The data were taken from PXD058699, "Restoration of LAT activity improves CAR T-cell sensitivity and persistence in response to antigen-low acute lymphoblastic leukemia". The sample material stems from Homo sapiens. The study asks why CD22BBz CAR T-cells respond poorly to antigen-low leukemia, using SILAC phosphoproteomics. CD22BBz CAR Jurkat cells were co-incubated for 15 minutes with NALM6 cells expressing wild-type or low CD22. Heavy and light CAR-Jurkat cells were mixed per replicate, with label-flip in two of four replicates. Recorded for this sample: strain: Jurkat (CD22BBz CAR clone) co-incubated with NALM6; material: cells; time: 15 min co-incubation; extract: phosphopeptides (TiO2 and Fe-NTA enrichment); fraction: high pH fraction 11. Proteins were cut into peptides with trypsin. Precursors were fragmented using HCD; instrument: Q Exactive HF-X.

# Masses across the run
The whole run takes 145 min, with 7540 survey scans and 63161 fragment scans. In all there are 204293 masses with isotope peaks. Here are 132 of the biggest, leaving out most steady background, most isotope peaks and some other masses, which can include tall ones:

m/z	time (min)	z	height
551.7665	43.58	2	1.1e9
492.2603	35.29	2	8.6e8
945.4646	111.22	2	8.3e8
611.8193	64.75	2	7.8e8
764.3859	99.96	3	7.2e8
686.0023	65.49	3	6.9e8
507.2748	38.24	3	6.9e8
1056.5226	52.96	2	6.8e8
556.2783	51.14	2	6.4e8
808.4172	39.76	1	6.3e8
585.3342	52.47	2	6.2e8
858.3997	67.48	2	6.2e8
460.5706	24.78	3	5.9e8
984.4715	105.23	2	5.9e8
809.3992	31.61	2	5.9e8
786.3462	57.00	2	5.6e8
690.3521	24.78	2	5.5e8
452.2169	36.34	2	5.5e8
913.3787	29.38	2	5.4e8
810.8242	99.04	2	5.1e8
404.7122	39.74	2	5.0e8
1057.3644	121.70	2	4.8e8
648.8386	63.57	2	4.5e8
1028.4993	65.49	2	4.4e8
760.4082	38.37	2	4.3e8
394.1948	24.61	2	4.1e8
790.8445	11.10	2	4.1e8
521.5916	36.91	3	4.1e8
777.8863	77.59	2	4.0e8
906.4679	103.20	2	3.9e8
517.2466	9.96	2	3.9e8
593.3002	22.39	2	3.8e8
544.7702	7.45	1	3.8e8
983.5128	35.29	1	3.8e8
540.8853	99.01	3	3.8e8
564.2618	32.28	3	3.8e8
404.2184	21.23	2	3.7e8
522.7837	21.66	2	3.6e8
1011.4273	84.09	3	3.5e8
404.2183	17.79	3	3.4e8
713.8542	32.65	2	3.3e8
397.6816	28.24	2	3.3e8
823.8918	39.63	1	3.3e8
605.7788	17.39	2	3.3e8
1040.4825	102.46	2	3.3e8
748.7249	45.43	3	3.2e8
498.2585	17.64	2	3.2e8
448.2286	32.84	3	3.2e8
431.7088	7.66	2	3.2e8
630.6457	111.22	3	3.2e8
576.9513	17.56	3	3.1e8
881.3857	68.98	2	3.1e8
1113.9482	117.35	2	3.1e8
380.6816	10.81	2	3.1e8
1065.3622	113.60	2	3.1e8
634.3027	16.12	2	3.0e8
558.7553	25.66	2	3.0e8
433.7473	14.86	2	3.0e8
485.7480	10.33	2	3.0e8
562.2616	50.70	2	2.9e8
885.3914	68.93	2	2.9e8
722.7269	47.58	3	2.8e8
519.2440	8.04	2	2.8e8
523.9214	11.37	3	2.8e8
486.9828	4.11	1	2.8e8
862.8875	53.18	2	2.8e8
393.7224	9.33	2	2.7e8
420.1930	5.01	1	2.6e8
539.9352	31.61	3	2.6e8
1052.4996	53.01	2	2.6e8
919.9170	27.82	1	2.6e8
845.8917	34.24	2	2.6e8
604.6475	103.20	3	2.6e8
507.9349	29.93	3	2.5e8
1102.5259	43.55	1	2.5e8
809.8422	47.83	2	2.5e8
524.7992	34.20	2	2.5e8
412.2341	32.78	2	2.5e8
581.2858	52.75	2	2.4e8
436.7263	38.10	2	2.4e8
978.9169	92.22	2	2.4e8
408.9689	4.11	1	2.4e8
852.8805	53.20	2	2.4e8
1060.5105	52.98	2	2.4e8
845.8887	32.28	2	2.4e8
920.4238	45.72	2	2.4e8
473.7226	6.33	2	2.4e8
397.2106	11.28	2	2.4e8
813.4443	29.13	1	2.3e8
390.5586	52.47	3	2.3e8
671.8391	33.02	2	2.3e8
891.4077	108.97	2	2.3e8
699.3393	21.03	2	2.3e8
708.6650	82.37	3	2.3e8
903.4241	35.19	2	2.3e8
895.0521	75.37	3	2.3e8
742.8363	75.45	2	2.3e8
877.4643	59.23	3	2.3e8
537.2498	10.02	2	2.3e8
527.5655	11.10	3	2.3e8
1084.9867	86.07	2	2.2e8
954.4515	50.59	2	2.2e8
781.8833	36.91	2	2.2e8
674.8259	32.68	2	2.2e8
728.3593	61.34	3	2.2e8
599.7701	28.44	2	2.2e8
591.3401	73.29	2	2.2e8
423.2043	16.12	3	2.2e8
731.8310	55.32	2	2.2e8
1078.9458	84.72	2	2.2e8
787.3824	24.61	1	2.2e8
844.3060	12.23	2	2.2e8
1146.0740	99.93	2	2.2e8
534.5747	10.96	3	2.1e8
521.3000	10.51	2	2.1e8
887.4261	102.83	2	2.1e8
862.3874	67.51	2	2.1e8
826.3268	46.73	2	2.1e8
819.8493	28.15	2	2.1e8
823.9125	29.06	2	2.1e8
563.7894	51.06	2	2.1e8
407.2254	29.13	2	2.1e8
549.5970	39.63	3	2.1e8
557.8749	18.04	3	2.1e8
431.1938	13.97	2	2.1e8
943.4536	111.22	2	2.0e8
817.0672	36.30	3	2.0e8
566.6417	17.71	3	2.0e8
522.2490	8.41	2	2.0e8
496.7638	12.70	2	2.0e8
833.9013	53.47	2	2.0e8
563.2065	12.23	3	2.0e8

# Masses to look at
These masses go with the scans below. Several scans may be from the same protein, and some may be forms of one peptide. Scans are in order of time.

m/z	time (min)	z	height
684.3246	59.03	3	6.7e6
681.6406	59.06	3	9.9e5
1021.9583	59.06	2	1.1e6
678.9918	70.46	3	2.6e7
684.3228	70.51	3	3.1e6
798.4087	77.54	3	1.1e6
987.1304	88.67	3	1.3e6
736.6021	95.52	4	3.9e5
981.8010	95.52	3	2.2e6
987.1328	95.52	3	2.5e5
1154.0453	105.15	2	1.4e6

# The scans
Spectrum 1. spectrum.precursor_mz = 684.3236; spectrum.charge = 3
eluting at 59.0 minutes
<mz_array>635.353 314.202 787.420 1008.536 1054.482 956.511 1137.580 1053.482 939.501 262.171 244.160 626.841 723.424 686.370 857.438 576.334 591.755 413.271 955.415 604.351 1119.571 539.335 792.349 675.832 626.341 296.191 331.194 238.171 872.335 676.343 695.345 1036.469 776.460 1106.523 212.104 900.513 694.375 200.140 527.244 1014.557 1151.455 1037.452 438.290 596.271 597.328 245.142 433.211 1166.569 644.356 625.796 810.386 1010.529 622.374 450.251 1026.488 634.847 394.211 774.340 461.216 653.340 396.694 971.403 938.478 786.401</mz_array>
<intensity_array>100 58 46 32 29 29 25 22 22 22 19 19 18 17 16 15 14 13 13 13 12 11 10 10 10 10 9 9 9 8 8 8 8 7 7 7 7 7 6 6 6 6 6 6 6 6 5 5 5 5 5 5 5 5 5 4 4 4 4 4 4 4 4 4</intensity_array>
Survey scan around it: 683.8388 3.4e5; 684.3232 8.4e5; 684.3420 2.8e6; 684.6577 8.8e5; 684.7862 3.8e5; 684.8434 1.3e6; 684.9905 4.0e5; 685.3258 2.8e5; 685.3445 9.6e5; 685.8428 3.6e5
Possible sequences:
#1 K[Label:2H(4)]ETSFGS[Phospho]SENITM[Oxidation]TSLSK[Label:2H(4)]: uncertain, 55%
#2 K[Label:2H(4)]ETSFGSS[Phospho]ENITM[Oxidation]TSLSK[Label:2H(4)]: uncertain, 40%
The fragments leave the site open.
Fragment matches under the best match: y2 +SK[Label:2H(4)] = 238.171 | y4 +SL = 438.290 | y5 +T = 539.335 | y6 +M[Oxidation] = 686.370 | y7 +T = 787.420 | y7++ = 394.211 | y8 +I = 900.513 | y9 +N = 1014.557 | b2 +K[Label:2H(4)]E = 262.171 | b4 +TS = 450.251 | b5 +F = 597.328 | b10 = 1151.455 | y6-CH4SO = 622.374 | y7-CH4SO = 723.424 | y14-H2O++ = 792.349 | b2-H2O = 244.160 | b2-NH3 = 245.142 | b8-H3PO4 = 810.386 | b10-H3PO4 = 1053.482 | b10-H3PO4++ = 527.244 | b11-H3PO4 = 1166.569 | b10-H3PO4 isotope = 1054.482

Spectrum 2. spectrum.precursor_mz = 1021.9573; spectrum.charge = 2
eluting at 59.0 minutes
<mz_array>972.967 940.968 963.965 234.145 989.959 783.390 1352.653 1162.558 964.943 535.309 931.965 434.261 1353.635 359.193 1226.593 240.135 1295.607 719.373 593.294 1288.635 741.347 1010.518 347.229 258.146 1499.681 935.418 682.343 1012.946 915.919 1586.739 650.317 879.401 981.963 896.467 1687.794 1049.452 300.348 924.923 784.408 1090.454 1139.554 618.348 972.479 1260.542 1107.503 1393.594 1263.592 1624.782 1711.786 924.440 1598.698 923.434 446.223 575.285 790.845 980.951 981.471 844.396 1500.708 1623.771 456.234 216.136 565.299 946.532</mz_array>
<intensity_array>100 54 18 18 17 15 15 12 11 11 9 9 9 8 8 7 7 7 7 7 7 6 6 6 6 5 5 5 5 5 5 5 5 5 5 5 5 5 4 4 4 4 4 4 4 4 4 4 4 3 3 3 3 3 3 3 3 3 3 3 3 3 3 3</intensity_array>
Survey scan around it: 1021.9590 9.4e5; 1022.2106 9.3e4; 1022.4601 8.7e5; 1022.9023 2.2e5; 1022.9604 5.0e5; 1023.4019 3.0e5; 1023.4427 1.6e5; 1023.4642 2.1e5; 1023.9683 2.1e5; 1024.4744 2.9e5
Possible sequences:
#1 KETSFGS[Phospho]SENITM[Oxidation]TSLSK: probable, 95%
#2 KETSFGSS[Phospho]ENITM[Oxidation]TSLSK: outside chance, 5%
The fragments leave the site open.
Fragment matches under the best match: y2 +SK = 234.145 | y3 +L = 347.229 | y4 +S = 434.261 | y5 +T = 535.309 | y6 +M[Oxidation] = 682.343 | y7 +T = 783.390 | y8 +I = 896.467 | y9 +N = 1010.518 | y10 +E = 1139.554 | y11 +S = 1226.593 | y12 +S[Phospho] = 1393.594 | b2 +KE = 258.146 | b3 +T = 359.193 | b4 +S = 446.223 | b5 +F = 593.294 | b6 +G = 650.317 | y2-H2O = 216.136 | y6-CH4SO = 618.348 | y12-H3PO4 = 1295.607 | y15-H3PO4 = 1586.739 | y16-H3PO4 = 1687.794 | y16-H3PO4++ = 844.396 | b2-H2O = 240.135 | b5-H2O = 575.285 | b9-H3PO4 = 935.418 | b10-H3PO4 = 1049.452 | b12-H3PO4 = 1263.592 | b15-H3PO4 = 1598.698 | b16-H3PO4 = 1711.786 | a5 = 565.299 | prec-H3PO4++ = 972.967 | prec-CH4SO++ = 989.959 | prec-H2O++ = 1012.946

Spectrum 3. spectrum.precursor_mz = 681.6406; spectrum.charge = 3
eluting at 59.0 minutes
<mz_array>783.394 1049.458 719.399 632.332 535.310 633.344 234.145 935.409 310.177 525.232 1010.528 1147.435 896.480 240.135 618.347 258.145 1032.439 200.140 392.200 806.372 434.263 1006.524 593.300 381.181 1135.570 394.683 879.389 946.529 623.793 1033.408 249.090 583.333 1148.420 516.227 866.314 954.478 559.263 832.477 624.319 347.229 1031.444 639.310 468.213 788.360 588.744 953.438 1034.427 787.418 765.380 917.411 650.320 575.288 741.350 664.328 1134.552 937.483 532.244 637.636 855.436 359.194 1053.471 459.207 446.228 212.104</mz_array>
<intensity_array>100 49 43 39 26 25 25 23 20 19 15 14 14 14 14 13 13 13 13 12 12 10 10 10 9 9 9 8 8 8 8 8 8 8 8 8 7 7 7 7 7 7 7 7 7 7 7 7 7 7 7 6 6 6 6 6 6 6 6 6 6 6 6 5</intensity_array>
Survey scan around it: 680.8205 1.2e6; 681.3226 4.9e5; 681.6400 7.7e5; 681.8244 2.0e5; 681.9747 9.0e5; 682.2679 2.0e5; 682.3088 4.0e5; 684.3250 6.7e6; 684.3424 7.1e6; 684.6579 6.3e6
Same neutral mass as scan 2, in a different charge state and at about the same time. Recurring here: scan 2's b6, y2, y3, y4, y5, y7, y8 and y9.
Possible sequences:
#1 KETSFGS[Phospho]SENITM[Oxidation]TSLSK: favoured, 75%
#2 KETSFGSS[Phospho]ENITM[Oxidation]TSLSK: outside chance, 25%
The fragments leave the site open.
Fragment matches under the best match: y2 +SK = 234.145 | y3 +L = 347.229 | y4 +S = 434.263 | y5 +T = 535.310 | y7 +TM[Oxidation] = 783.394 | y7++ = 392.200 | y8 +I = 896.480 | y9 +N = 1010.528 | b2 +KE = 258.145 | b3 +T = 359.194 | b4 +S = 446.228 | b5 +F = 593.300 | b6 +G = 650.320 | b10 = 1147.435 | y6-CH4SO = 618.347 | y6-H2O = 664.328 | y7-CH4SO = 719.399 | y7-H2O = 765.380 | y8-CH4SO = 832.477 | y9-CH4SO = 946.529 | b2-H2O = 240.135 | b5-H2O = 575.288 | b8-H3PO4 = 806.372 | b9-H3PO4 = 935.409 | b9-H3PO4++ = 468.213 | b10-H3PO4 = 1049.458 | b10-H3PO4++ = 525.232 | TM[Oxidation] internal = 249.090

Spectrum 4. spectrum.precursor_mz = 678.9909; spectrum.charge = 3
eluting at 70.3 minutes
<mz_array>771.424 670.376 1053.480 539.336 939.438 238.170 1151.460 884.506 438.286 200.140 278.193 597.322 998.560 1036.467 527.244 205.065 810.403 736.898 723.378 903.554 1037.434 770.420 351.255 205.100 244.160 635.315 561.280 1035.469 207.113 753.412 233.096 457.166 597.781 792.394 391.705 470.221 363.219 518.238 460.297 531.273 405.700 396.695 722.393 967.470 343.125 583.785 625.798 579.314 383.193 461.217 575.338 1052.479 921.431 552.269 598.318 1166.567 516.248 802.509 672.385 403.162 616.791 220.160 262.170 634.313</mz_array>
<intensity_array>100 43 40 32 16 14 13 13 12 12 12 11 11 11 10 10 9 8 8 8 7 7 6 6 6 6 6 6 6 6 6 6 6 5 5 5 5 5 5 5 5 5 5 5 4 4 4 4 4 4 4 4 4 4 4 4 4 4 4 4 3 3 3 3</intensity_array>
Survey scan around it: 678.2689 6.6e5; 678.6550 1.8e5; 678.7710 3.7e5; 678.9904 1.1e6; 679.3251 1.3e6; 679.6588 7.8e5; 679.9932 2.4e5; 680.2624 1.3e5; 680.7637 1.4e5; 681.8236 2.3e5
Possible sequences:
#1 K[Label:2H(4)]ETSFGS[Phospho]SENITMTSLSK[Label:2H(4)]: uncertain, 60%
#2 K[Label:2H(4)]ETSFGSS[Phospho]ENITMTSLSK[Label:2H(4)]: outside chance, 35%
#3 K[Label:2H(4)]ETS[Phospho]FGSSENITMTSLSK[Label:2H(4)]: outside chance, 5%
The fragments leave the site open.
Fragment matches under the best match: y2 +SK[Label:2H(4)] = 238.170 | y3 +L = 351.255 | y4 +S = 438.286 | y5 +T = 539.336 | y6 +M = 670.376 | y7 +T = 771.424 | y8 +I = 884.506 | y9 +N = 998.560 | b2 +K[Label:2H(4)]E = 262.170 | b3 +T = 363.219 | b5 +SF = 597.322 | b10 = 1151.460 | y2-H2O = 220.160 | y7-H2O = 753.412 | b2-H2O = 244.160 | b5-H2O = 579.314 | b8-H3PO4 = 810.403 | b8-H3PO4++ = 405.700 | b9-H3PO4 = 939.438 | b9-H3PO4++ = 470.221 | b10-H3PO4 = 1053.480 | b10-H3PO4++ = 527.244 | b11-H3PO4 = 1166.567 | b11-H3PO4++ = 583.785 | b12-H3PO4++ = 634.313 | FG internal = 205.100 | TM internal = 233.096

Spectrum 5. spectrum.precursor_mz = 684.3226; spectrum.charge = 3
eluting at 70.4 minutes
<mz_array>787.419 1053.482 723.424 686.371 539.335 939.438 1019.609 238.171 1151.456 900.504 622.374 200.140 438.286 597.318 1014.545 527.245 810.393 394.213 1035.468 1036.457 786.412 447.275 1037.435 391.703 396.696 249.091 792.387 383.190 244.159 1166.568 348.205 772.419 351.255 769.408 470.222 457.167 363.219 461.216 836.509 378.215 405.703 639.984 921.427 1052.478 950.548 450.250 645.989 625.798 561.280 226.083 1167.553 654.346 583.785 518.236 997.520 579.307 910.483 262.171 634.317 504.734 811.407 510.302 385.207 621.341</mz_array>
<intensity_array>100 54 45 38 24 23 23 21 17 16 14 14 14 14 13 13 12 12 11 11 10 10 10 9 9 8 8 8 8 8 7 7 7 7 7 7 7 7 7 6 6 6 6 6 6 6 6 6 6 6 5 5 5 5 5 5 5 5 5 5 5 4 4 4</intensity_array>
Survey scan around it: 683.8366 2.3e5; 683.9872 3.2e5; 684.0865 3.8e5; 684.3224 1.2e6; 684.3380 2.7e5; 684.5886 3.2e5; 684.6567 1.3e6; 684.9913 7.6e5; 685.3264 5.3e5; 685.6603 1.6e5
Possible sequences:
#1 K[Label:2H(4)]ETSFGS[Phospho]SENITM[Oxidation]TSLSK[Label:2H(4)]: favoured, 70%
#2 K[Label:2H(4)]ETSFGSS[Phospho]ENITM[Oxidation]TSLSK[Label:2H(4)]: outside chance, 30%
The fragments leave the site open.
Fragment matches under the best match: y2 +SK[Label:2H(4)] = 238.171 | y3 +L = 351.255 | y4 +S = 438.286 | y5 +T = 539.335 | y6 +M[Oxidation] = 686.371 | y7 +T = 787.419 | y7++ = 394.213 | y8 +I = 900.504 | y9 +N = 1014.545 | b2 +K[Label:2H(4)]E = 262.171 | b3 +T = 363.219 | b4 +S = 450.250 | b5 +F = 597.318 | b6 +G = 654.346 | b10 = 1151.456 | y6-CH4SO = 622.374 | y7-CH4SO = 723.424 | y7-H2O = 769.408 | y7-H2O++ = 385.207 | y8-CH4SO = 836.509 | y9-CH4SO = 950.548 | y9-NH3 = 997.520 | b2-H2O = 244.159 | b5-H2O = 579.307 | b8-H3PO4 = 810.393 | b8-H3PO4++ = 405.703 | b9-H3PO4 = 939.438 | b9-H3PO4++ = 470.222 | b10-H3PO4 = 1053.482 | b10-H3PO4++ = 527.245 | b11-H3PO4 = 1166.568 | b11-H3PO4++ = 583.785 | TM[Oxidation] internal = 249.091

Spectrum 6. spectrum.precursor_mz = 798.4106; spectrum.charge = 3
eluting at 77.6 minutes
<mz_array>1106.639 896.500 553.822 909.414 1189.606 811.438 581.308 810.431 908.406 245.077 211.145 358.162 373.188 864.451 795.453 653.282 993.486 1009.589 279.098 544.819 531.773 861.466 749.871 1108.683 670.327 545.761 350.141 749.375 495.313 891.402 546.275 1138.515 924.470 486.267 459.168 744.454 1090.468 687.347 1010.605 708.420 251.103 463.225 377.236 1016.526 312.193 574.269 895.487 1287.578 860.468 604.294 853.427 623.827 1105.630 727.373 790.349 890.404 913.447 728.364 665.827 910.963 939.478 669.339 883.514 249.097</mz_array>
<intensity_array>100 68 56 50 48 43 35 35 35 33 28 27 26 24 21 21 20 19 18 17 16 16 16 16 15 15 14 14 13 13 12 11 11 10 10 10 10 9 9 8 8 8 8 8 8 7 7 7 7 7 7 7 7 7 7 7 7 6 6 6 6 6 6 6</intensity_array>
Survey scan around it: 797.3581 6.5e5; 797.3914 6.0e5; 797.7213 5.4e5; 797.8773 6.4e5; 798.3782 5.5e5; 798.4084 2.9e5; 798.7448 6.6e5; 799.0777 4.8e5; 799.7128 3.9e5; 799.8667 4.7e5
Possible sequences:
#1 YDALK[Label:2H(4)]EEAS[Phospho]PVPLTSNVGSTVK[Label:2H(4)]: secure, 99%
Fragment matches: y5 = 495.313 | y7 +NV = 708.420 | y8 +S = 795.453 | y9 +T = 896.500 | y10 +L = 1009.589 | y11 +P = 1106.639 | y11++ = 553.822 | b2 +YD = 279.098 | b3 +A = 350.141 | b4 +L = 463.225 | b7 +K[Label:2H(4)]EE = 853.427 | b8 +A = 924.470 | b11 +S[Phospho]PV = 1287.578 | b13++ +PL = 749.375 | y11-H2O++ = 544.819 | b9-H3PO4 = 993.486 | b11-H3PO4 = 1189.606 | a2 = 251.103 | PL internal = 211.145 | PLT internal = 312.193 | b13++ isotope = 749.871

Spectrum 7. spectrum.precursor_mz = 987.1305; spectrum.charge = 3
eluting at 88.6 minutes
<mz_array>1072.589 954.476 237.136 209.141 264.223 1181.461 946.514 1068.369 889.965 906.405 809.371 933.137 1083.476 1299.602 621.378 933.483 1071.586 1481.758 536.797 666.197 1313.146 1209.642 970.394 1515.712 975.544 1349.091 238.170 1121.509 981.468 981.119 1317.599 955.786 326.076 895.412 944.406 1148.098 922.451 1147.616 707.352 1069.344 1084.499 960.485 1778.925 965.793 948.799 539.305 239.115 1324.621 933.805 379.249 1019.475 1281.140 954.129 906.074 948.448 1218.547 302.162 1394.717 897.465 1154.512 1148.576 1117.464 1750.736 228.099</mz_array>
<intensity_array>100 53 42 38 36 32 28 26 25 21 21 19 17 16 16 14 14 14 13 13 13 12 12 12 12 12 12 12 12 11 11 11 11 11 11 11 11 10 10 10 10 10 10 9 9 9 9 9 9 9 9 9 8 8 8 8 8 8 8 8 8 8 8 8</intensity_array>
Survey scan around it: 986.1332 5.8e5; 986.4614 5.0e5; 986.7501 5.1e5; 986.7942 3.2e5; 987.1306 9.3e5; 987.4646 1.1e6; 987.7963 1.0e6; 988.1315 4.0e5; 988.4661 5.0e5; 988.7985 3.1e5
Possible sequences:
#1 HVM[Oxidation]S[Phospho]DSSLDLPTVSGQHPPAADIEDLK[Label:2H(4)]: favoured, 80%
Fragment matches: y2 +LK[Label:2H(4)] = 264.223 | y3 +D = 379.249 | y5 +IE = 621.378 | y9 = 975.544 | y10 +P = 1072.589 | y10++ = 536.797 | y11 +H = 1209.642 | y13 +GQ = 1394.717 | y14 +S = 1481.758 | y17 +PTV = 1778.925 | y17++ = 889.965 | y18++ +L = 946.514 | y22++ = 1147.616 | b2 +HV = 237.136 | b5 +M[Oxidation]S[Phospho]D = 666.197 | b9 = 1068.369 | b10 +L = 1181.461 | b16 = 1750.736 | b17++ +H = 944.406 | y25-H3PO4++ = 1313.146 | b9-H3PO4 = 970.394 | b10-H3PO4 = 1083.476 | b10-CH4SO = 1117.464 | b17-H3PO4++ = 895.412 | b25-H3PO4++ = 1299.602 | a2 = 209.141 | prec-H3PO4+++ = 954.476 | prec-CH4SO+++ = 965.793 | prec-H2O+++ = 981.119 | prec-NH3+++ = 981.468

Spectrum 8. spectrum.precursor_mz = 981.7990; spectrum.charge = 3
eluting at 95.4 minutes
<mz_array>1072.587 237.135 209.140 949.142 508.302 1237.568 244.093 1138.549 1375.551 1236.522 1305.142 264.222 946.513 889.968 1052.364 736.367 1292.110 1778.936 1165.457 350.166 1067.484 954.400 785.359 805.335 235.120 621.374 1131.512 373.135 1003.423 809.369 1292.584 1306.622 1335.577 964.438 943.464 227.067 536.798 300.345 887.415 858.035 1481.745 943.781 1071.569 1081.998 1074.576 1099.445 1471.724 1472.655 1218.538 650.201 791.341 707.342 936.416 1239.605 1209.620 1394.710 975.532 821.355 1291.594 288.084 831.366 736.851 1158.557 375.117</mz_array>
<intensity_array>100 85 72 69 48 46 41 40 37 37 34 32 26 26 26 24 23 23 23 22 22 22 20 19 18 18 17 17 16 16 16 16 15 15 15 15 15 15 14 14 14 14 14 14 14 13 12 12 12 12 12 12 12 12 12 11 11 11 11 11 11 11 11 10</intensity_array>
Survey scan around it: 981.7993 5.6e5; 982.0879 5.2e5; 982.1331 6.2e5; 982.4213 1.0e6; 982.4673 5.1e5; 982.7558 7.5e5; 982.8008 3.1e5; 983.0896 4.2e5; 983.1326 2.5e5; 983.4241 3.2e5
Possible sequences:
#1 HVMS[Phospho]DSSLDLPTVSGQHPPAADIEDLK[Label:2H(4)]: favoured, 80%
#2 HVMSDS[Phospho]SLDLPTVSGQHPPAADIEDLK[Label:2H(4)]: outside chance, 10%
#3 HVMSDSS[Phospho]LDLPTVSGQHPPAADIEDLK[Label:2H(4)]: outside chance, 10%
The fragments leave the site open.
Fragment matches under the best match: y2 +LK[Label:2H(4)] = 264.222 | y5 +IED = 621.374 | y9 = 975.532 | y10 +P = 1072.587 | y10++ = 536.798 | y11 +H = 1209.620 | y13 +GQ = 1394.710 | y14 +S = 1481.745 | y17 +PTV = 1778.936 | y17++ = 889.968 | y18++ +L = 946.513 | b2 +HV = 237.135 | b5 +MS[Phospho]D = 650.201 | b9 = 1052.364 | b10 +L = 1165.457 | b17++ = 936.416 | b23++ = 1218.538 | y24-H3PO4++ = 1239.605 | y25-H3PO4++ = 1305.142 | b3-H2O = 350.166 | b9-H3PO4 = 954.400 | b10-H3PO4 = 1067.484 | b17-H3PO4++ = 887.415 | b25-H3PO4++ = 1291.594 | a2 = 209.140 | prec-H3PO4+++ = 949.142 | HP internal = 235.120

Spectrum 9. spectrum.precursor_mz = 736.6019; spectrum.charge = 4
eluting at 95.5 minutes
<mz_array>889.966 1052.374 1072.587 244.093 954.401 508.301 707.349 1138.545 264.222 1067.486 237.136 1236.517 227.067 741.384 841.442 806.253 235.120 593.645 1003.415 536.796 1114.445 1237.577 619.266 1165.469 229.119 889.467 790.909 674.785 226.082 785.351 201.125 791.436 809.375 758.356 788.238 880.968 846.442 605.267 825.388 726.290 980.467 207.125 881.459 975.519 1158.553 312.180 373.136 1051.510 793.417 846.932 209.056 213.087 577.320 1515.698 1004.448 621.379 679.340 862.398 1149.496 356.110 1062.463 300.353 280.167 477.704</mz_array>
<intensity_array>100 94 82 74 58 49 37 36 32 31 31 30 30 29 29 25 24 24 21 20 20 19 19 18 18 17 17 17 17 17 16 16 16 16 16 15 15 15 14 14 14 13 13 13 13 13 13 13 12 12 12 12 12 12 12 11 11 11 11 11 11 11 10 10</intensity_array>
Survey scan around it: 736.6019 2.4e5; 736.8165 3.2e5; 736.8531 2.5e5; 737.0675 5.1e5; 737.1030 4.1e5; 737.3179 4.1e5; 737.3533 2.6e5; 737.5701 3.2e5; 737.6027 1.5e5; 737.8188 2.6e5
Possible sequences:
#1 HVMS[Phospho]DSSLDLPTVSGQHPPAADIEDLK[Label:2H(4)]: uncertain, 60%
#2 HVMSDS[Phospho]SLDLPTVSGQHPPAADIEDLK[Label:2H(4)]: outside chance, 20%
#3 HVMSDSS[Phospho]LDLPTVSGQHPPAADIEDLK[Label:2H(4)]: outside chance, 10%
The fragments leave the site open.
Fragment matches under the best match: y2 +LK[Label:2H(4)] = 264.222 | y5 +IED = 621.379 | y9 = 975.519 | y10 +P = 1072.587 | y10++ = 536.796 | y14++ = 741.384 | y15++ +V = 790.909 | y16++ +T = 841.442 | y17++ +P = 889.966 | y17+++ = 593.645 | b2 +HV = 237.136 | b9 = 1052.374 | b10 +L = 1165.469 | y17-H2O++ = 880.968 | y17-NH3++ = 881.459 | b7-H3PO4 = 726.290 | b7-H2O = 806.253 | b9-H3PO4 = 954.401 | b9-H3PO4++ = 477.704 | b10-H3PO4 = 1067.486 | SL internal = 201.125 | HP-CO internal = 207.125 | LD internal = 229.119 | HP internal = 235.120

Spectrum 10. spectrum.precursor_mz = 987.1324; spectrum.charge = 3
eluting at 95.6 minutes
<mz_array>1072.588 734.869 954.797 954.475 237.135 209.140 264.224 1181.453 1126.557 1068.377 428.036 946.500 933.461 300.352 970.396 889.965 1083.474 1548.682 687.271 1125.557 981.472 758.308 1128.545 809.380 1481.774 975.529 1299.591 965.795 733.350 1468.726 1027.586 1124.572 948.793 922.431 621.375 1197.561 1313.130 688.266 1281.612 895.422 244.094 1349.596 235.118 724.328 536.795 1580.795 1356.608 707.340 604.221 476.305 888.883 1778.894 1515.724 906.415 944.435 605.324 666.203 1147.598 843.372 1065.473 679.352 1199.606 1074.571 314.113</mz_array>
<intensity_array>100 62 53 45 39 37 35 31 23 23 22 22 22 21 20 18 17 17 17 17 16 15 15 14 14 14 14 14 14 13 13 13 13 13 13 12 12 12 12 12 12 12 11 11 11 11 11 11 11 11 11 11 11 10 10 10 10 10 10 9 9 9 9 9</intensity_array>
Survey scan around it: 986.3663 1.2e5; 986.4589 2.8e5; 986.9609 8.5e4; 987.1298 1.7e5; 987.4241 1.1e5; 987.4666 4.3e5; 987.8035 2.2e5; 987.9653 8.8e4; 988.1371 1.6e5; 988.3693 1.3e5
Possible sequences:
#1 HVM[Oxidation]S[Phospho]DSSLDLPTVSGQHPPAADIEDLK[Label:2H(4)]: probable, 85%
Fragment matches: y2 +LK[Label:2H(4)] = 264.224 | y5 +IED = 621.375 | y9 = 975.529 | y10 +P = 1072.588 | y10++ = 536.795 | y11++ +H = 605.324 | y14 +SGQ = 1481.774 | y15 +V = 1580.795 | y17 +PT = 1778.894 | y17++ = 889.965 | y18++ +L = 946.500 | y22++ = 1147.598 | b2 +HV = 237.135 | b5 +M[Oxidation]S[Phospho]D = 666.203 | b9 = 1068.377 | b10 +L = 1181.453 | y25-H3PO4++ = 1313.130 | b9-H3PO4 = 970.396 | b10-H3PO4 = 1083.474 | b17-H3PO4++ = 895.422 | b25-H3PO4++ = 1299.591 | a2 = 209.140 | prec-H3PO4+++ = 954.475 | prec-CH4SO+++ = 965.795 | HP internal = 235.118

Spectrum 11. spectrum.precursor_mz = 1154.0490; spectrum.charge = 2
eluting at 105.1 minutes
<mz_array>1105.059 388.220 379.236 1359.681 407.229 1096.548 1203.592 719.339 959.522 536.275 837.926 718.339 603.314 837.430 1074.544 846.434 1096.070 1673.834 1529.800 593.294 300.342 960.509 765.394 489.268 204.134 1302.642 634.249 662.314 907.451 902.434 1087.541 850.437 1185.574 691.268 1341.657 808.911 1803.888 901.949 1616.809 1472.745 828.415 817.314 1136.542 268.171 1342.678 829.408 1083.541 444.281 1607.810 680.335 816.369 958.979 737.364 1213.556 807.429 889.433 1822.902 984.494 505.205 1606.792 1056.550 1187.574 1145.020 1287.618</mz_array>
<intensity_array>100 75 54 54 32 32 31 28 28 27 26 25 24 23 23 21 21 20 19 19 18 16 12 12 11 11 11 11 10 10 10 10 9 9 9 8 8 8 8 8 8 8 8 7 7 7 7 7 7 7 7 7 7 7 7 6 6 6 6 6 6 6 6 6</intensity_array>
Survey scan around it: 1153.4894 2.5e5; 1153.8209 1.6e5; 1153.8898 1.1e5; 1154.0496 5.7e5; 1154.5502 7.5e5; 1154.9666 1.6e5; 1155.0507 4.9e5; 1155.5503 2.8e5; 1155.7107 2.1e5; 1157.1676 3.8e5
Possible sequences:
#1 [Gln->pyro-Glu]-QLS[Phospho]LEGSGLGVEDLKDNTPSGK: secure, 99%
Fragment matches: y2 +GK = 204.134 | y4 +PS = 388.220 | y5 +T = 489.268 | y6 +N = 603.314 | y7 +D = 718.339 | y8 +K = 846.434 | y9 +L = 959.522 | y10 +D = 1074.544 | y11 +E = 1203.592 | y12 +V = 1302.642 | y13 +G = 1359.681 | y13++ = 680.335 | y14 +L = 1472.745 | y15 +G = 1529.800 | y15++ = 765.394 | y16 +S = 1616.809 | y16++ = 808.911 | y17 +G = 1673.834 | y17++ = 837.430 | y18++ +E = 901.949 | b4 = 505.205 | b5 +E = 634.249 | b6 +G = 691.268 | y8-H2O = 828.415 | y8-NH3 = 829.408 | y10-H2O = 1056.550 | y11-H2O = 1185.574 | y13-H2O = 1341.657 | b4-H3PO4 = 407.229 | b5-H3PO4 = 536.275 | b6-H3PO4 = 593.294 | b8-H2O = 817.314 | b9-H3PO4 = 850.437 | b10-H3PO4 = 907.451 | b16-H3PO4 = 1606.792 | prec-H3PO4++ = 1105.059 | prec-H2O++ = 1145.020 | y17++ isotope = 837.926

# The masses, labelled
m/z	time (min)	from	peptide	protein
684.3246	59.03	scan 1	K[Label:2H(4)]ETSFGS[Phospho]SENITM[Oxidation]TSLSK[Label:2H(4)] (site uncertain)	SYNRG
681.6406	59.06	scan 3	KETSFGS[Phospho]SENITM[Oxidation]TSLSK (site uncertain)	SYNRG
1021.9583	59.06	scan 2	KETSFGS[Phospho]SENITM[Oxidation]TSLSK (site uncertain)	SYNRG
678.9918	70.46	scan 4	K[Label:2H(4)]ETSFGS[Phospho]SENITMTSLSK[Label:2H(4)] (site uncertain)	SYNRG
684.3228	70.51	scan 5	K[Label:2H(4)]ETSFGS[Phospho]SENITM[Oxidation]TSLSK[Label:2H(4)] (site uncertain)	SYNRG
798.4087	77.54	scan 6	YDALK[Label:2H(4)]EEAS[Phospho]PVPLTSNVGSTVK[Label:2H(4)]	SYNRG
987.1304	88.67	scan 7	HVM[Oxidation]S[Phospho]DSSLDLPTVSGQHPPAADIEDLK[Label:2H(4)] (uncertain)	SYNRG, if the peptide is right
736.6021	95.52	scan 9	HVMS[Phospho]DSSLDLPTVSGQHPPAADIEDLK[Label:2H(4)] (site uncertain)	SYNRG
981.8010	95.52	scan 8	HVMS[Phospho]DSSLDLPTVSGQHPPAADIEDLK[Label:2H(4)] (site uncertain)	SYNRG
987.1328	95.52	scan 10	HVM[Oxidation]S[Phospho]DSSLDLPTVSGQHPPAADIEDLK[Label:2H(4)]	SYNRG
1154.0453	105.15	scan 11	[Gln->pyro-Glu]-QLS[Phospho]LEGSGLGVEDLKDNTPSGK	SYNRG

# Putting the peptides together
- Scans 1, 2, 3, 4, 5, 6, 8, 9, 10 and 11: 4 peptides of Synergin gamma (SYNRG, Q9UMZ2). These scans cover residues 712-733, 750-771, 849-875 and 929-946 of its 1314 residues. Scan 7 may belong here too.